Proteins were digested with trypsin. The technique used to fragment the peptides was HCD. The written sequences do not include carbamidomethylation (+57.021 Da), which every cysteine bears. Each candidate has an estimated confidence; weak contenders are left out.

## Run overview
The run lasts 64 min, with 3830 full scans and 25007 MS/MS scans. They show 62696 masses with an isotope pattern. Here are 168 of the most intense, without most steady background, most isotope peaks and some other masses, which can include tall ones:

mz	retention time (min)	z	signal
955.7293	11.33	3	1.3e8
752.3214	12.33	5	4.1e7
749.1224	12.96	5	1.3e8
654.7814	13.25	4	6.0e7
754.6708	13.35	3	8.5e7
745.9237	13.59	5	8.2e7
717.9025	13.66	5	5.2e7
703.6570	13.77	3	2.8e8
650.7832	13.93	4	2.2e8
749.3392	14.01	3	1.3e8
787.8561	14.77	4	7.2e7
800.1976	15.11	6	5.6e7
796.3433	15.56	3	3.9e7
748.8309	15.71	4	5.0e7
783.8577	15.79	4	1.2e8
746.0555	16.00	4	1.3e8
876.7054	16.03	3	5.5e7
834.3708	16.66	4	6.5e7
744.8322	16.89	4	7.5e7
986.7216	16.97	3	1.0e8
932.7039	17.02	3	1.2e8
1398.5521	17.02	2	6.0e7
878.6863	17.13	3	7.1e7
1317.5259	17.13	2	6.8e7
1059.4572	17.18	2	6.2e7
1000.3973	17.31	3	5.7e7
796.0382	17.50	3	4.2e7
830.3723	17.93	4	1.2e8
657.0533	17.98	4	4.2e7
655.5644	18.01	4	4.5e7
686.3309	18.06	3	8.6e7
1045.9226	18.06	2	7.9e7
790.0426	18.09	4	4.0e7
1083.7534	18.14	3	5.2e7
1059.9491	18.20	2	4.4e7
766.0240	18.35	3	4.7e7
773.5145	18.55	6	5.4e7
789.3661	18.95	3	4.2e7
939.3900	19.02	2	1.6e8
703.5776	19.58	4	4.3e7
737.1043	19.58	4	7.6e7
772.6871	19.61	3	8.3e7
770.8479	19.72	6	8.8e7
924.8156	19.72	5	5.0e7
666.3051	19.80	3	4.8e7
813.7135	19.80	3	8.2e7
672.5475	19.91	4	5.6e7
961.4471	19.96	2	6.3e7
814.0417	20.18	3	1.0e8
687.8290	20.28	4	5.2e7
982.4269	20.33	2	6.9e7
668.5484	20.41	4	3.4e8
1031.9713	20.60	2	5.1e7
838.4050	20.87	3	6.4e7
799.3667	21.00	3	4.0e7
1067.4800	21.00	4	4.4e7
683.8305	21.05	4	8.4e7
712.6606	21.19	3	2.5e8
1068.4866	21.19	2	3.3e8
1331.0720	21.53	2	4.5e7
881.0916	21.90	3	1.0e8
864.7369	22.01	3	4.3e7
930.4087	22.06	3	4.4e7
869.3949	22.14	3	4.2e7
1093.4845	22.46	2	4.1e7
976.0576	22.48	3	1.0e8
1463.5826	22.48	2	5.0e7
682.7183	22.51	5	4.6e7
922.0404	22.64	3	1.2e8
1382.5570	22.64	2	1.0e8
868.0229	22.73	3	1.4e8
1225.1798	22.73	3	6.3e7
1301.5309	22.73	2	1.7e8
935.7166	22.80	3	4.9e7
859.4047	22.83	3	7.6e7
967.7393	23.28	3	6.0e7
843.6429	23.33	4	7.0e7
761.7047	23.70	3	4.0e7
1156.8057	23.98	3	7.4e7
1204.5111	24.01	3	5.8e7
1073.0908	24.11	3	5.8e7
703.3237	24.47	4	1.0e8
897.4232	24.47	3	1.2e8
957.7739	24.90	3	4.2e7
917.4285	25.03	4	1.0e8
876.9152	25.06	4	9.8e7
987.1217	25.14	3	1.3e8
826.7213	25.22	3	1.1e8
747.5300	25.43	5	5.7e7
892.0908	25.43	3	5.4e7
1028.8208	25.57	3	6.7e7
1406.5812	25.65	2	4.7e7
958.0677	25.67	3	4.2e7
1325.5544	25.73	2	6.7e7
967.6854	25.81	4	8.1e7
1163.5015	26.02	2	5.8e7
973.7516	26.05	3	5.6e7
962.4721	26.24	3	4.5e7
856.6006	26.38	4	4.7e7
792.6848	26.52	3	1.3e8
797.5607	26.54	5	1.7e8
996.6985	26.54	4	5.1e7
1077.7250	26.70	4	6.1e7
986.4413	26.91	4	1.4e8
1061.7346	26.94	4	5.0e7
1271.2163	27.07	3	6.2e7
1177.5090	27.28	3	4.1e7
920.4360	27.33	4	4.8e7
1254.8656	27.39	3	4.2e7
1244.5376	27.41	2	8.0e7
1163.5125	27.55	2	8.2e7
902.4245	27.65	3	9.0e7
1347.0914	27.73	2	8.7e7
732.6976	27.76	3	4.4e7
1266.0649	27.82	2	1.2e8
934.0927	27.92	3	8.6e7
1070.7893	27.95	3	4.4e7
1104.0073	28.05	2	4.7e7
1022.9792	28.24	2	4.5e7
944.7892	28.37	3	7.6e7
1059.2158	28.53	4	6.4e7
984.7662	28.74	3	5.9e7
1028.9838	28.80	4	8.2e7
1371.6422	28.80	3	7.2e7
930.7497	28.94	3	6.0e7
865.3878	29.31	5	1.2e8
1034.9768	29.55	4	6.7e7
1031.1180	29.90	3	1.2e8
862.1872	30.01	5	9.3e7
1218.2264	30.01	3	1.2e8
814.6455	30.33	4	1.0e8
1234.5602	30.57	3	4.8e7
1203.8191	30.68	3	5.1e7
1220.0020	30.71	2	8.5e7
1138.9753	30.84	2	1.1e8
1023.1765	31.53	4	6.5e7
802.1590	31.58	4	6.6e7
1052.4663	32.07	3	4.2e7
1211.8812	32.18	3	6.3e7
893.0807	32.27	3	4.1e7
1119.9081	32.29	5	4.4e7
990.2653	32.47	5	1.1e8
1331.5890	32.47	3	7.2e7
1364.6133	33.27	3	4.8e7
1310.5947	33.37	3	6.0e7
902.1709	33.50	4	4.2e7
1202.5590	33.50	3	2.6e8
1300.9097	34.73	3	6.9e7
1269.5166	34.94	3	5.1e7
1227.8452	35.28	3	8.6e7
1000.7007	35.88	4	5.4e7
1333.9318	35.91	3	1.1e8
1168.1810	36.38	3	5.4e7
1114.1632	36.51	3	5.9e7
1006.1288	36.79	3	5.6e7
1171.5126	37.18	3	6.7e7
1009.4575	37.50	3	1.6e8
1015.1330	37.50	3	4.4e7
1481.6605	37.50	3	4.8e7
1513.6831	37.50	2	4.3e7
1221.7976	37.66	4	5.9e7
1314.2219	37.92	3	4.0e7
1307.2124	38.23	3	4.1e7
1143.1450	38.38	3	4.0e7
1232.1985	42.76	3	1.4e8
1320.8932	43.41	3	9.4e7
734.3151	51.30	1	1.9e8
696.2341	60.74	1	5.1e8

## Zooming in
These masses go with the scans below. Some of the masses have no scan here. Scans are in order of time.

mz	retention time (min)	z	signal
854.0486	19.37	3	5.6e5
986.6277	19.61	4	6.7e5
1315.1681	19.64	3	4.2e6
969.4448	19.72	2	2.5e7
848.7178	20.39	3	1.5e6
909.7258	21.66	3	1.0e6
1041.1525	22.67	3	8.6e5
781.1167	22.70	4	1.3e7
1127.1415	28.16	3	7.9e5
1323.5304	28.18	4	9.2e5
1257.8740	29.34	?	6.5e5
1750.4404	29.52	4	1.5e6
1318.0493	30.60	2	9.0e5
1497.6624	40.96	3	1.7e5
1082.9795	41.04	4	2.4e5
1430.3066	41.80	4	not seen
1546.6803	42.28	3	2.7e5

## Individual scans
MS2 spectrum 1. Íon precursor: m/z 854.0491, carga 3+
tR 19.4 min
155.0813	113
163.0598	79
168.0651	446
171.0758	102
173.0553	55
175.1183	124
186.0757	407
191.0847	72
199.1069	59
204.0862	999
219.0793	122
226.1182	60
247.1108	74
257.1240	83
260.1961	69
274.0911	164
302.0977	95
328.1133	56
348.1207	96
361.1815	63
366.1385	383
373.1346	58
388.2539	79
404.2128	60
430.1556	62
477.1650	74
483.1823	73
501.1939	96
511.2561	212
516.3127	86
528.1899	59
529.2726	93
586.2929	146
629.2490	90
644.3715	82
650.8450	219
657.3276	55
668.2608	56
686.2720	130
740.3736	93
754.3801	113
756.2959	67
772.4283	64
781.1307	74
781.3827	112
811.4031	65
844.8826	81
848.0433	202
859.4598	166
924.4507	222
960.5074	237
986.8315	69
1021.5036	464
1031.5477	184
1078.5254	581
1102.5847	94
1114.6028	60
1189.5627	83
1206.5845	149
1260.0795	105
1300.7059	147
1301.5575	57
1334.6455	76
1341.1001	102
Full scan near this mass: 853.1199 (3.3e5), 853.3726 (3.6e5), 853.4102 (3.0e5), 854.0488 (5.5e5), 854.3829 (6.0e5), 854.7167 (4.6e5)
Best hit: M[Oxidation]AEESSSSSSSSSPTAATSQQQQLK
Match probability: 0.99
Peak assignments:
- 260.1961: y2
- 388.2539: y3
- 516.3127: y4
- 644.3715: y5
- 772.4283: y6
- 859.4598: y7
- 960.5074: y8
- 1031.5477: y9
- 1102.5847: y10
- 650.8450: y12++
- 219.0793: b2
- 348.1207: b3
- 477.1650: b4
- 155.0813: b2-CH4SO
- 191.0847: a2
- 848.0433: precursor-H2O+++

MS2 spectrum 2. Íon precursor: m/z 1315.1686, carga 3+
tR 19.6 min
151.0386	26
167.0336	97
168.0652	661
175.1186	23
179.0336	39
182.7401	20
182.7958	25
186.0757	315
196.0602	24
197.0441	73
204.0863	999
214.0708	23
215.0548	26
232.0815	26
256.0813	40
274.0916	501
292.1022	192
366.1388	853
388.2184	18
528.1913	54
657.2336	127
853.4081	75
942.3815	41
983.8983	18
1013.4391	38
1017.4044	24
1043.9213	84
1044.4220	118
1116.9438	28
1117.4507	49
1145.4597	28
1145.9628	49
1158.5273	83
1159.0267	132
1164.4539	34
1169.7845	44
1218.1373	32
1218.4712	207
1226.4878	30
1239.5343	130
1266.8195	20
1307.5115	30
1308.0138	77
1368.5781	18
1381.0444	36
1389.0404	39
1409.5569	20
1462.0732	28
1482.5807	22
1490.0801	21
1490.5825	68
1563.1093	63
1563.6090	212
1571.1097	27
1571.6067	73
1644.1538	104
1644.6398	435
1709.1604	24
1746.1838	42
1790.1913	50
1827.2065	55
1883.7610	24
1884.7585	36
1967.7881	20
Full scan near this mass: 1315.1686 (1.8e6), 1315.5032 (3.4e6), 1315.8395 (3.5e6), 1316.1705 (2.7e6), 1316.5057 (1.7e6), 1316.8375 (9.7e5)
Best hit: GPN[Glycan:HexNAc4Hex5Fuc1NeuAc1]CSEPECPGNCHLR
Match probability: 0.90
Peak assignments:
- 175.1186: y1
- 853.4081: y7
- 1013.4391: y8
- 1239.5343: y10
- 1368.5781: y11
- 168.0652: HexNAc-2H2O oxonium
- 186.0757: HexNAc-H2O oxonium
- 204.0863: HexNAc oxonium
- 274.0916: NeuAc-H2O oxonium
- 292.1022: NeuAc oxonium
- 366.1388: HexHexNAc oxonium
- 528.1913: Hex2HexNAc oxonium
- 657.2336: HexHexNAcNeuAc oxonium
- 942.3815: Y0++
- 1043.9213: Y1++
- 1116.9438: Y1+Fuc++
- 1145.4597: Y2++
- 1226.4878: Y3++
- 1307.5115: Y4++
- 1883.7610: Y0
- 1044.4220: Y1++ M+1
- 1117.4507: Y1+Fuc++ M+1
- 1145.9628: Y2++ M+1
- 1308.0138: Y4++ M+1
- 1884.7585: Y0 M+1

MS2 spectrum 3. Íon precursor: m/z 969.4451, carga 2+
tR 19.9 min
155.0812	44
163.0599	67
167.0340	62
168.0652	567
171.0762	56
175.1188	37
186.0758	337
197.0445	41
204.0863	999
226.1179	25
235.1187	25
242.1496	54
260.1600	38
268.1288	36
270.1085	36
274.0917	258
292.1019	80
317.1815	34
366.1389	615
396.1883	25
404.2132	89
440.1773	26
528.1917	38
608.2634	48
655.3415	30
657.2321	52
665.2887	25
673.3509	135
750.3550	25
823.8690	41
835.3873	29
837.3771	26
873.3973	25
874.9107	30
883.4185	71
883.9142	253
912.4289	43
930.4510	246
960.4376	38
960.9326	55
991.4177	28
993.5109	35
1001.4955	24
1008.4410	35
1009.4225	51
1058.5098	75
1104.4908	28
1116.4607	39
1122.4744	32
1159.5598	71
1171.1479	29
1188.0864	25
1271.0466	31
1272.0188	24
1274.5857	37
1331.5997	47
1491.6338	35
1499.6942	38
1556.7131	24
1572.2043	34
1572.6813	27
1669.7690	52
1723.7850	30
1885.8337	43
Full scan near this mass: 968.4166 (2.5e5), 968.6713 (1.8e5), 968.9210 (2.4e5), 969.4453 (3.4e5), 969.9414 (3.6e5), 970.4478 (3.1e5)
Best hit: DGPP[Oxidation]GPAGNTGAP[Oxidation]GSP[Oxidation]GVSGP[Oxidation]K
Match probability: 0.75
Peak assignments:
- 260.1600: y2
- 317.1815: y3
- 404.2132: y4
- 673.3509: y7
- 930.4510: y10
- 1001.4955: y11
- 1058.5098: y12
- 1159.5598: y13
- 883.4185: y20++
- 270.1085: b3
- 440.1773: b5
- 608.2634: b7
- 665.2887: b8
- 1008.4410: b12
- 242.1496: y2-H2O
- 655.3415: y7-H2O
- 874.9107: y20-NH3++
- 991.4177: b12-NH3
- 960.4376: precursor-H2O++
- 960.9326: precursor-NH3++
- 226.1179: int. GPA
- 268.1288: int. GPP[Oxidation]
- 396.1883: int. P[Oxidation]GPAG

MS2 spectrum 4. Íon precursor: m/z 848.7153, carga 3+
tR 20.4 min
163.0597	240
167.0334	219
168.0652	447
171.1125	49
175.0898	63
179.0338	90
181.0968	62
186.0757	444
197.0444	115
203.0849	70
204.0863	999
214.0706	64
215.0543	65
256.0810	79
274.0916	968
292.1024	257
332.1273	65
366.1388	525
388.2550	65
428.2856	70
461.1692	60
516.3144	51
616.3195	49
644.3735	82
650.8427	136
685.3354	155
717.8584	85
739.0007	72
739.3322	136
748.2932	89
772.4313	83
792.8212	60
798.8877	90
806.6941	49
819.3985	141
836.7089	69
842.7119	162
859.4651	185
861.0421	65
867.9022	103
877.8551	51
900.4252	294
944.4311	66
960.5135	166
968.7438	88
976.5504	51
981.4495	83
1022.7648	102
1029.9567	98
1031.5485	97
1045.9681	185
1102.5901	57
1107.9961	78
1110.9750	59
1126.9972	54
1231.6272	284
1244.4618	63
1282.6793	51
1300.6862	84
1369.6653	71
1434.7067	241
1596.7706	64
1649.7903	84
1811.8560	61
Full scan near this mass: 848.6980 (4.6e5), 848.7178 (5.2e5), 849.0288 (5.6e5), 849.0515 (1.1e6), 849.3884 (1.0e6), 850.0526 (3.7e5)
Against scan 1, this peptide measures about 16.00 Da lighter. Recurring here: that scan's y4, y5, y6, y7, y8, y9, y10 and y12++. Shifted by that mass: scan 1's b2 to 203.0849, b3 to 332.1273, b4 to 461.1692.
Best hit: MAEESSSSSSSSSPTAATSQQQQLK
Match probability: 0.99
Peak assignments:
- 388.2550: y3
- 516.3144: y4
- 644.3735: y5
- 772.4313: y6
- 859.4651: y7
- 960.5135: y8
- 1031.5485: y9
- 1102.5901: y10
- 1300.6862: y12
- 650.8427: y12++
- 203.0849: b2
- 332.1273: b3
- 461.1692: b4
- 1244.4618: b13
- 1282.6793: y12-H2O
- 175.0898: a2
- 842.7119: precursor-H2O+++

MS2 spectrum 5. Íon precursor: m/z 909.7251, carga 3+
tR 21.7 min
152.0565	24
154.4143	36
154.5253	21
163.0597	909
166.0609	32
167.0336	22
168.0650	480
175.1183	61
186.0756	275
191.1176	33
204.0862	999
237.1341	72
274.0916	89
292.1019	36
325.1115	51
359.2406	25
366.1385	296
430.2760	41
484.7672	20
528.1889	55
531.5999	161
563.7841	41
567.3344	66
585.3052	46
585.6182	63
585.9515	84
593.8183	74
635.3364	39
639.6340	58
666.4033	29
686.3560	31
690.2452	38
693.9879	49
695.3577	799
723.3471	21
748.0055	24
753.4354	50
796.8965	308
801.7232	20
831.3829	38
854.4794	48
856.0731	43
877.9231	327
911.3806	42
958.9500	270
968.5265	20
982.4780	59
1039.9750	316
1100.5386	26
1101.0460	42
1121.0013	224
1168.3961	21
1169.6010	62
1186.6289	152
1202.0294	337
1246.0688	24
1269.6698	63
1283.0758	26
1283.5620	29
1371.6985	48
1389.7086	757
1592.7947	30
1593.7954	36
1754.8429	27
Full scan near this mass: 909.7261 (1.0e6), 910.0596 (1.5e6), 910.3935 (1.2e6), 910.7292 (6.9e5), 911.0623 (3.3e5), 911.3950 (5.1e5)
Best hit: AFNQTSHLIR carrying about 1541 Da of N-glycan of unsettled composition
Match probability: 0.90
Peak assignments:
- 175.1183: y1
- 854.4794: y7
- 968.5265: y8
- 484.7672: y8++
- 191.1176: a2
- 168.0650: HexNAc-2H2O oxonium
- 186.0756: HexNAc-H2O oxonium
- 204.0862: HexNAc oxonium
- 366.1385: HexHexNAc oxonium
- 528.1889: Hex2HexNAc oxonium
- 531.5999: Y2+++
- 585.6182: Y3+++
- 593.8183: Y0++
- 639.6340: Y4+++
- 695.3577: Y1++
- 796.8965: Y2++
- 877.9231: Y3++
- 958.9500: Y4++
- 1039.9750: Y5++
- 1186.6289: Y0
- 1389.7086: Y1
- 1592.7947: Y2
- 1754.8429: Y3
- 585.9515: Y3+++ M+1
- 1593.7954: Y2 M+1

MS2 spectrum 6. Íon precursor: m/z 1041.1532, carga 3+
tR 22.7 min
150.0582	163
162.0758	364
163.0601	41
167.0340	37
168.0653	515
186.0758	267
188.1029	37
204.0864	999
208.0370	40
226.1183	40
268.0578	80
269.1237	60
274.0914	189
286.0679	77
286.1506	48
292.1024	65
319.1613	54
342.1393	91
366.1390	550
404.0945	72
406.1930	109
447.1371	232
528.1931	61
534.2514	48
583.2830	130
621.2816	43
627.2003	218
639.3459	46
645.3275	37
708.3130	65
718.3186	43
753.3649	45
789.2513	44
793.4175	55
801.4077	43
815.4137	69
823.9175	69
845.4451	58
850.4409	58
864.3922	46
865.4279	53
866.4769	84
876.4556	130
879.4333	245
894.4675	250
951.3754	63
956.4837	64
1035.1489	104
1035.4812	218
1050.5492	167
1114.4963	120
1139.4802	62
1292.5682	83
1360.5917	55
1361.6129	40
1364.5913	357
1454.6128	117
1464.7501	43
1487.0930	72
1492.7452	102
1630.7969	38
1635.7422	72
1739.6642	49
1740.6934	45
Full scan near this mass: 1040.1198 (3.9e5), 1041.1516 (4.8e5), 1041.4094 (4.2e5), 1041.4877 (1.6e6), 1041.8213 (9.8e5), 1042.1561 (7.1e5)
Best hit: ERPAEPLTPPPSYGHQPQTGSGESSGASGDK
Match probability: 0.90
Peak assignments:
- 319.1613: y3
- 406.1930: y4
- 534.2514: y6
- 621.2816: y7
- 708.3130: y8
- 1139.4802: y13
- 1364.5913: y15
- 1114.4963: y23++
- 286.1506: b2
- 583.2830: b5
- 793.4175: b7
- 894.4675: b8
- 1492.7452: b14
- 879.4333: b16++
- 1361.6129: y28-NH3++
- 269.1237: b2-NH3
- 876.4556: b8-H2O
- 866.4769: a8
- 1464.7501: a14
- 1035.1489: precursor-H2O+++
- 1035.4812: precursor-NH3+++

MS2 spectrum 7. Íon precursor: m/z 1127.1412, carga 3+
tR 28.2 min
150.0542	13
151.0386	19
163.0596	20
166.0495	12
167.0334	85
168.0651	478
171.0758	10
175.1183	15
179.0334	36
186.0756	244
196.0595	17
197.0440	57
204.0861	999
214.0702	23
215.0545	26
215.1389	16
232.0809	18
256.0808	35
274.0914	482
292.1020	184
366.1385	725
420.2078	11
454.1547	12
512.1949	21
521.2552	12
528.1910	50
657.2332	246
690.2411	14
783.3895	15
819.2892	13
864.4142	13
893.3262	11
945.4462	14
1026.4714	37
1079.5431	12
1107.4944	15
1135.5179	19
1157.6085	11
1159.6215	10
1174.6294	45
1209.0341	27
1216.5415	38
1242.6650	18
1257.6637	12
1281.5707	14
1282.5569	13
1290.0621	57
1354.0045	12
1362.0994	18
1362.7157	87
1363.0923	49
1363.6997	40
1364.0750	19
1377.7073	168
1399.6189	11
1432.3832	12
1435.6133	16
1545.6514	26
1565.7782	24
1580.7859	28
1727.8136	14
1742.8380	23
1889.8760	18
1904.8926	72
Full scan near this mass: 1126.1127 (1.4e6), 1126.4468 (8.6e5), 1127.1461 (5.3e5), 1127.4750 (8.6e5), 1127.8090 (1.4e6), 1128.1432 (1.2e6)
Best hit: IVDVNLTSEGK with an N-glycan of about 2205 Da, composition not settled
Match probability: 0.90
Peak assignments:
- 420.2078: y4
- 521.2552: y5
- 945.4462: y9-NH3
- 168.0651: HexNAc-2H2O oxonium
- 186.0756: HexNAc-H2O oxonium
- 204.0861: HexNAc oxonium
- 274.0914: NeuAc-H2O oxonium
- 292.1020: NeuAc oxonium
- 366.1385: HexHexNAc oxonium
- 528.1910: Hex2HexNAc oxonium
- 657.2332: HexHexNAcNeuAc oxonium
- 1174.6294: Y0
- 1377.7073: Y1
- 1580.7859: Y2
- 1742.8380: Y3
- 1904.8926: Y4
- 215.1389: int. LT

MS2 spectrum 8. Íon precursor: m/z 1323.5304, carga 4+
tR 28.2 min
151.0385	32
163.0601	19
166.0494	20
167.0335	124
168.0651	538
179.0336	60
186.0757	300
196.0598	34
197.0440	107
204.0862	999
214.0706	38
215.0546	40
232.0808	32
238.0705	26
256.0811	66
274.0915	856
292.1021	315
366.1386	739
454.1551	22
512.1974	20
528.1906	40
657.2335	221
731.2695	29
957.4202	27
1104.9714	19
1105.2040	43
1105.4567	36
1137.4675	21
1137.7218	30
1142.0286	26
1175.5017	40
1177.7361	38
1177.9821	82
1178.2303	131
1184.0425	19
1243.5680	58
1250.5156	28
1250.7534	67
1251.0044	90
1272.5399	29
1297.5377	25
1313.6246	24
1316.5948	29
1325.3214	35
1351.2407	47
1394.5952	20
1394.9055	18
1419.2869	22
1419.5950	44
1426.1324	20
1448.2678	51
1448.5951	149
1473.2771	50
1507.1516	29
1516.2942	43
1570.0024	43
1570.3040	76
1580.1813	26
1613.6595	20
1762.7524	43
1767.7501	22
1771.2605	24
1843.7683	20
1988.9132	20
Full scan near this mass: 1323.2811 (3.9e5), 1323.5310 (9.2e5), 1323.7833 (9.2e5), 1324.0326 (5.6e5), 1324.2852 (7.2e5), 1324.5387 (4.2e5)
Best hit: unknown

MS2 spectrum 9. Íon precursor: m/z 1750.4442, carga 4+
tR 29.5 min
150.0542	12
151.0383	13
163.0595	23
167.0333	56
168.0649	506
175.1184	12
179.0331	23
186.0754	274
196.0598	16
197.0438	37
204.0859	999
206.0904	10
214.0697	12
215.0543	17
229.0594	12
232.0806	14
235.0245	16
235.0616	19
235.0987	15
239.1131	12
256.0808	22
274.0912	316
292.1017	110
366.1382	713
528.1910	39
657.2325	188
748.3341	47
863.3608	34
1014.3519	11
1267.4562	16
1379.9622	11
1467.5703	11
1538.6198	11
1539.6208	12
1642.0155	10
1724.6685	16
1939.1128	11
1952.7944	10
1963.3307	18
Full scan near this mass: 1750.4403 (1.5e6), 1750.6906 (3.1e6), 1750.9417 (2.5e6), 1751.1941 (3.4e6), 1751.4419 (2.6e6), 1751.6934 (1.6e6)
Best hit: unassigned

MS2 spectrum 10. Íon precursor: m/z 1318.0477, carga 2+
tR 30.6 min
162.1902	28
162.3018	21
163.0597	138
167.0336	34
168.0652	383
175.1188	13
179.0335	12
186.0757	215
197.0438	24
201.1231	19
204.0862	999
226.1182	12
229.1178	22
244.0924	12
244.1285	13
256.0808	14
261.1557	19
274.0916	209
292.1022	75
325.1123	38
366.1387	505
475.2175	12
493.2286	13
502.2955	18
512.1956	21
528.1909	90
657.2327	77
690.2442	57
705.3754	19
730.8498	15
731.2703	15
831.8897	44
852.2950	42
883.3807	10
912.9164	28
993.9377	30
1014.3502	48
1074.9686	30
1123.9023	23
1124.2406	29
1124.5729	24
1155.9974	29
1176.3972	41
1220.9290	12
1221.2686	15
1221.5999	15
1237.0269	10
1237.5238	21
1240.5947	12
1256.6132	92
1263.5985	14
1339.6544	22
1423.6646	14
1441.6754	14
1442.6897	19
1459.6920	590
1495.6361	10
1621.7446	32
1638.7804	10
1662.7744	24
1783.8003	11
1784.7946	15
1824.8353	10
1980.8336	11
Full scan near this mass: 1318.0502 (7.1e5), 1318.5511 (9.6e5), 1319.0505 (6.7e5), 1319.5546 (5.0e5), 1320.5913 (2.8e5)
Best hit: DIYTFDGALNK, glycosylated (about 1378 Da of glycan, composition uncertain)
Match probability: 0.90
Peak assignments:
- 261.1557: y2
- 502.2955: y5
- 229.1178: b2
- 493.2286: b4
- 883.3807: b8
- 244.1285: y2-NH3
- 475.2175: b4-H2O
- 201.1231: a2
- 168.0652: HexNAc-2H2O oxonium
- 186.0757: HexNAc-H2O oxonium
- 204.0862: HexNAc oxonium
- 366.1387: HexHexNAc oxonium
- 528.1909: Hex2HexNAc oxonium
- 831.8897: Y2++
- 912.9164: Y3++
- 993.9377: Y4++
- 1074.9686: Y5++
- 1256.6132: Y0
- 1459.6920: Y1
- 1662.7744: Y2
- 1824.8353: Y3
- 244.0924: int. DGA

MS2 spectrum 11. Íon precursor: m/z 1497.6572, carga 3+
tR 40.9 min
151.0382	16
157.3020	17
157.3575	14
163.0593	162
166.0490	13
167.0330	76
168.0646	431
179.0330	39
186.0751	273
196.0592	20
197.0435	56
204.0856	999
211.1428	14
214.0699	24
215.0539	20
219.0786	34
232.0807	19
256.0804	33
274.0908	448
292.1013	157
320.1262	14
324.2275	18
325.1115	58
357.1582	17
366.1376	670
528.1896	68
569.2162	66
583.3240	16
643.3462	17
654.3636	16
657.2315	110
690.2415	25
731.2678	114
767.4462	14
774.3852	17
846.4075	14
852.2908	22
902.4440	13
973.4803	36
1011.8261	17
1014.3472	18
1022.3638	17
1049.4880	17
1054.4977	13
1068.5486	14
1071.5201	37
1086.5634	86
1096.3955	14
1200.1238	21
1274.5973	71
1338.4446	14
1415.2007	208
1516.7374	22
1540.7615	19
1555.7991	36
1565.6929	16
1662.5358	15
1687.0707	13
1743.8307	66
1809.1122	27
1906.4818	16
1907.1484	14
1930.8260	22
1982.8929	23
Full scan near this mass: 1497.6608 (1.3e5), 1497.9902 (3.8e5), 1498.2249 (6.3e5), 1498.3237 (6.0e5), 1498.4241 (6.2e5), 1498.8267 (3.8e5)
Best hit: M[Oxidation]ATPLLMQALPMGALPQGPMQNATK plus an N-glycan near 1865 Da; its composition is open
Match probability: 0.90
Peak assignments:
- 846.4075: y8
- 1071.5201: y10
- 1540.7615: y15
- 219.0786: b2
- 320.1262: b3
- 643.3462: b6
- 774.3852: b7
- 902.4440: b8
- 973.4803: b9
- 1086.5634: b10
- 1555.7991: b15
- 1054.4977: y10-NH3
- 1068.5486: b10-H2O
- 168.0646: HexNAc-2H2O oxonium
- 186.0751: HexNAc-H2O oxonium
- 204.0856: HexNAc oxonium
- 366.1376: HexHexNAc oxonium
- 528.1896: Hex2HexNAc oxonium
- 1415.2007: Y1++
- 1516.7374: Y2++
- 211.1428: int. PL
- 324.2275: int. PLL
- 357.1582: int. PMQ
- 583.3240: int. PLLMQ
- 654.3636: int. PLLMQA

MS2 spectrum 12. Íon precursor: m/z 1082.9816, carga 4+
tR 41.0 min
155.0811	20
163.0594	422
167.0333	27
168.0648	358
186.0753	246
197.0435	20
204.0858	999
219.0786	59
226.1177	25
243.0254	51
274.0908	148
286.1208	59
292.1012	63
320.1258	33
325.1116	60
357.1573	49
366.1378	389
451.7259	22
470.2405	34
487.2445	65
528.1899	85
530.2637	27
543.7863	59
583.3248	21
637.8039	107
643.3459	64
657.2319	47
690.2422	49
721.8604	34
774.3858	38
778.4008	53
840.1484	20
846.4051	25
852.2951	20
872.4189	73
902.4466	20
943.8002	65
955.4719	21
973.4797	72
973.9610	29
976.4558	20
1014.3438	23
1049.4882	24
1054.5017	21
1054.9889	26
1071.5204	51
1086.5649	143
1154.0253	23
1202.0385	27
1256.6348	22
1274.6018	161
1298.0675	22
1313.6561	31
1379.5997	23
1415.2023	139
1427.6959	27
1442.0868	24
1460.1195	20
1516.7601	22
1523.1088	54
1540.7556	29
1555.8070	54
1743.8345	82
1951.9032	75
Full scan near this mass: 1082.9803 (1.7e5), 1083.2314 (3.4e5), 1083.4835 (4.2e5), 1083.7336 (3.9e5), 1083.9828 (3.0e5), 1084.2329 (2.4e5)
Best hit: M[Oxidation]ATPLLMQALPMGALPQGPMQNATK, glycosylated (about 1703 Da of glycan, composition uncertain)
Match probability: 0.90
Peak assignments:
- 846.4051: y8
- 1071.5204: y10
- 1540.7556: y15
- 219.0786: b2
- 320.1258: b3
- 530.2637: b5
- 643.3459: b6
- 774.3858: b7
- 902.4466: b8
- 973.4797: b9
- 1086.5649: b10
- 1555.8070: b15
- 1054.5017: y10-NH3
- 155.0811: b2-CH4SO
- 955.4719: b9-H2O
- 168.0648: HexNAc-2H2O oxonium
- 186.0753: HexNAc-H2O oxonium
- 204.0858: HexNAc oxonium
- 366.1378: HexHexNAc oxonium
- 528.1899: Hex2HexNAc oxonium
- 943.8002: Y1+++
- 1313.6561: Y0++
- 1415.2023: Y1++
- 226.1177: int. PQ
- 286.1208: int. PMG
- 357.1573: int. PMQ
- 470.2405: int. PMGAL
- 583.3248: int. PLLMQ

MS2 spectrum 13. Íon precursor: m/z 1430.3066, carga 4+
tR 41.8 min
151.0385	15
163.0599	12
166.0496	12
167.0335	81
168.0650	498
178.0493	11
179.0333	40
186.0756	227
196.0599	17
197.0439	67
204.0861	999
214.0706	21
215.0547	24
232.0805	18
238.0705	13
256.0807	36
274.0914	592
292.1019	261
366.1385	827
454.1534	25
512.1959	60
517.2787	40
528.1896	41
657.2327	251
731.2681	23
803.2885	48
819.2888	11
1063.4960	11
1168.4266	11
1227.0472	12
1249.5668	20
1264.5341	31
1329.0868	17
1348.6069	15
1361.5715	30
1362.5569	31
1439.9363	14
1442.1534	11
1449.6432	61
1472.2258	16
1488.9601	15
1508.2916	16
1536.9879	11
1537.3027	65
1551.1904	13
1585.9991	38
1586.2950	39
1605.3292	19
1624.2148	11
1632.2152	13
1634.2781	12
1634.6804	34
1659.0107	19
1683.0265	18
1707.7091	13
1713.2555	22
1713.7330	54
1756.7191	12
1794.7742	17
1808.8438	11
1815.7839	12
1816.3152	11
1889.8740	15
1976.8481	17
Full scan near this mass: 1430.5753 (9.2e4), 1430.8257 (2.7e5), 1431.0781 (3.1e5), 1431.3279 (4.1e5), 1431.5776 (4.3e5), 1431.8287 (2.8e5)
Best hit: unidentified

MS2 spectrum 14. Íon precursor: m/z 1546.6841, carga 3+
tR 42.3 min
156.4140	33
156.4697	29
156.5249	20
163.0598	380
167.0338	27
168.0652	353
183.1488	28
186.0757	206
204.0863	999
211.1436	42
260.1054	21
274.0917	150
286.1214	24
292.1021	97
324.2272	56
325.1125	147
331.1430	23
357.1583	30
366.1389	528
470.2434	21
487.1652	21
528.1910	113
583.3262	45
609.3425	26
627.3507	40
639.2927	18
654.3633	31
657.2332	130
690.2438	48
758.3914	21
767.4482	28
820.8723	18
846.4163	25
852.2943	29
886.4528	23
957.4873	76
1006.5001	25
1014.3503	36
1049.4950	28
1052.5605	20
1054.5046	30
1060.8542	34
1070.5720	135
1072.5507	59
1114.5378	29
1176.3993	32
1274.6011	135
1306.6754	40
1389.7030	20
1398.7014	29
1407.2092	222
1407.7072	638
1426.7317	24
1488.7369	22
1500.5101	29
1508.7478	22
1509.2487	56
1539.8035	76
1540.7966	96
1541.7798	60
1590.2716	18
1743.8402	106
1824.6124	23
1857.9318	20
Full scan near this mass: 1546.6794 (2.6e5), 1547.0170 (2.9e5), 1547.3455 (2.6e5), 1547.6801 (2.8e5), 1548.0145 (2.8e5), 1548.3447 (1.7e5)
Best hit: MATPLLMQALPMGALPQGPMQNATK, glycosylated (about 2028 Da of glycan, composition uncertain)
Match probability: 0.90
Peak assignments:
- 846.4163: y8
- 627.3507: b6
- 758.3914: b7
- 886.4528: b8
- 957.4873: b9
- 1070.5720: b10
- 1426.7317: b14
- 1539.8035: b15
- 1054.5046: y10-NH3
- 286.1214: b3-H2O
- 609.3425: b6-H2O
- 1052.5605: b10-H2O
- 168.0652: HexNAc-2H2O oxonium
- 186.0757: HexNAc-H2O oxonium
- 204.0863: HexNAc oxonium
- 274.0917: NeuAc-H2O oxonium
- 292.1021: NeuAc oxonium
- 366.1389: HexHexNAc oxonium
- 528.1910: Hex2HexNAc oxonium
- 657.2332: HexHexNAcNeuAc oxonium
- 1407.2092: Y1++
- 1508.7478: Y2++
- 183.1488: int. PL-CO
- 211.1436: int. PL
- 260.1054: int. MQ
- 324.2272: int. PLL
- 331.1430: int. MQA
- 357.1583: int. PMQ
- 470.2434: int. PMGAL
- 583.3262: int. PLLMQ
- 639.2927: int. PQGPMQ
- 654.3633: int. PLLMQA
- 1407.7072: Y1++ M+1
- 1509.2487: Y2++ M+1
- 1540.7966: b15 M+1

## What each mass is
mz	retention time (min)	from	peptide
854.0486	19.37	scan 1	M[Oxidation]AEESSSSSSSSSPTAATSQQQQLK
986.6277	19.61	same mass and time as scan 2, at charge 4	GPN[Glycan:HexNAc4Hex5Fuc1NeuAc1]CSEPECPGNCHLR
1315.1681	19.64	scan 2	GPN[Glycan:HexNAc4Hex5Fuc1NeuAc1]CSEPECPGNCHLR
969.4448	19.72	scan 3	DGPP[Oxidation]GPAGNTGAP[Oxidation]GSP[Oxidation]GVSGP[Oxidation]K (uncertain)
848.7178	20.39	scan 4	MAEESSSSSSSSSPTAATSQQQQLK
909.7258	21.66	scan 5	AFNQTSHLIR, glycosylated (about 1541 Da of glycan, composition uncertain)
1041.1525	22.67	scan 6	ERPAEPLTPPPSYGHQPQTGSGESSGASGDK
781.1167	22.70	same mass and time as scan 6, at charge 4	ERPAEPLTPPPSYGHQPQTGSGESSGASGDK
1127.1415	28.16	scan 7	IVDVNLTSEGK plus an N-glycan near 2205 Da; its composition is open
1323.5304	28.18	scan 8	unassigned
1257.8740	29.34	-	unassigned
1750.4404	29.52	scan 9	unassigned
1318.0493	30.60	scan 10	DIYTFDGALNK plus an N-glycan near 1378 Da; its composition is open
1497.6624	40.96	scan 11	M[Oxidation]ATPLLMQALPMGALPQGPMQNATK carrying about 1865 Da of N-glycan of unsettled composition
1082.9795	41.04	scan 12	M[Oxidation]ATPLLMQALPMGALPQGPMQNATK carrying about 1703 Da of N-glycan of unsettled composition
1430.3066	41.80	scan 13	unassigned
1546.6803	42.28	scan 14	MATPLLMQALPMGALPQGPMQNATK plus an N-glycan near 2028 Da; its composition is open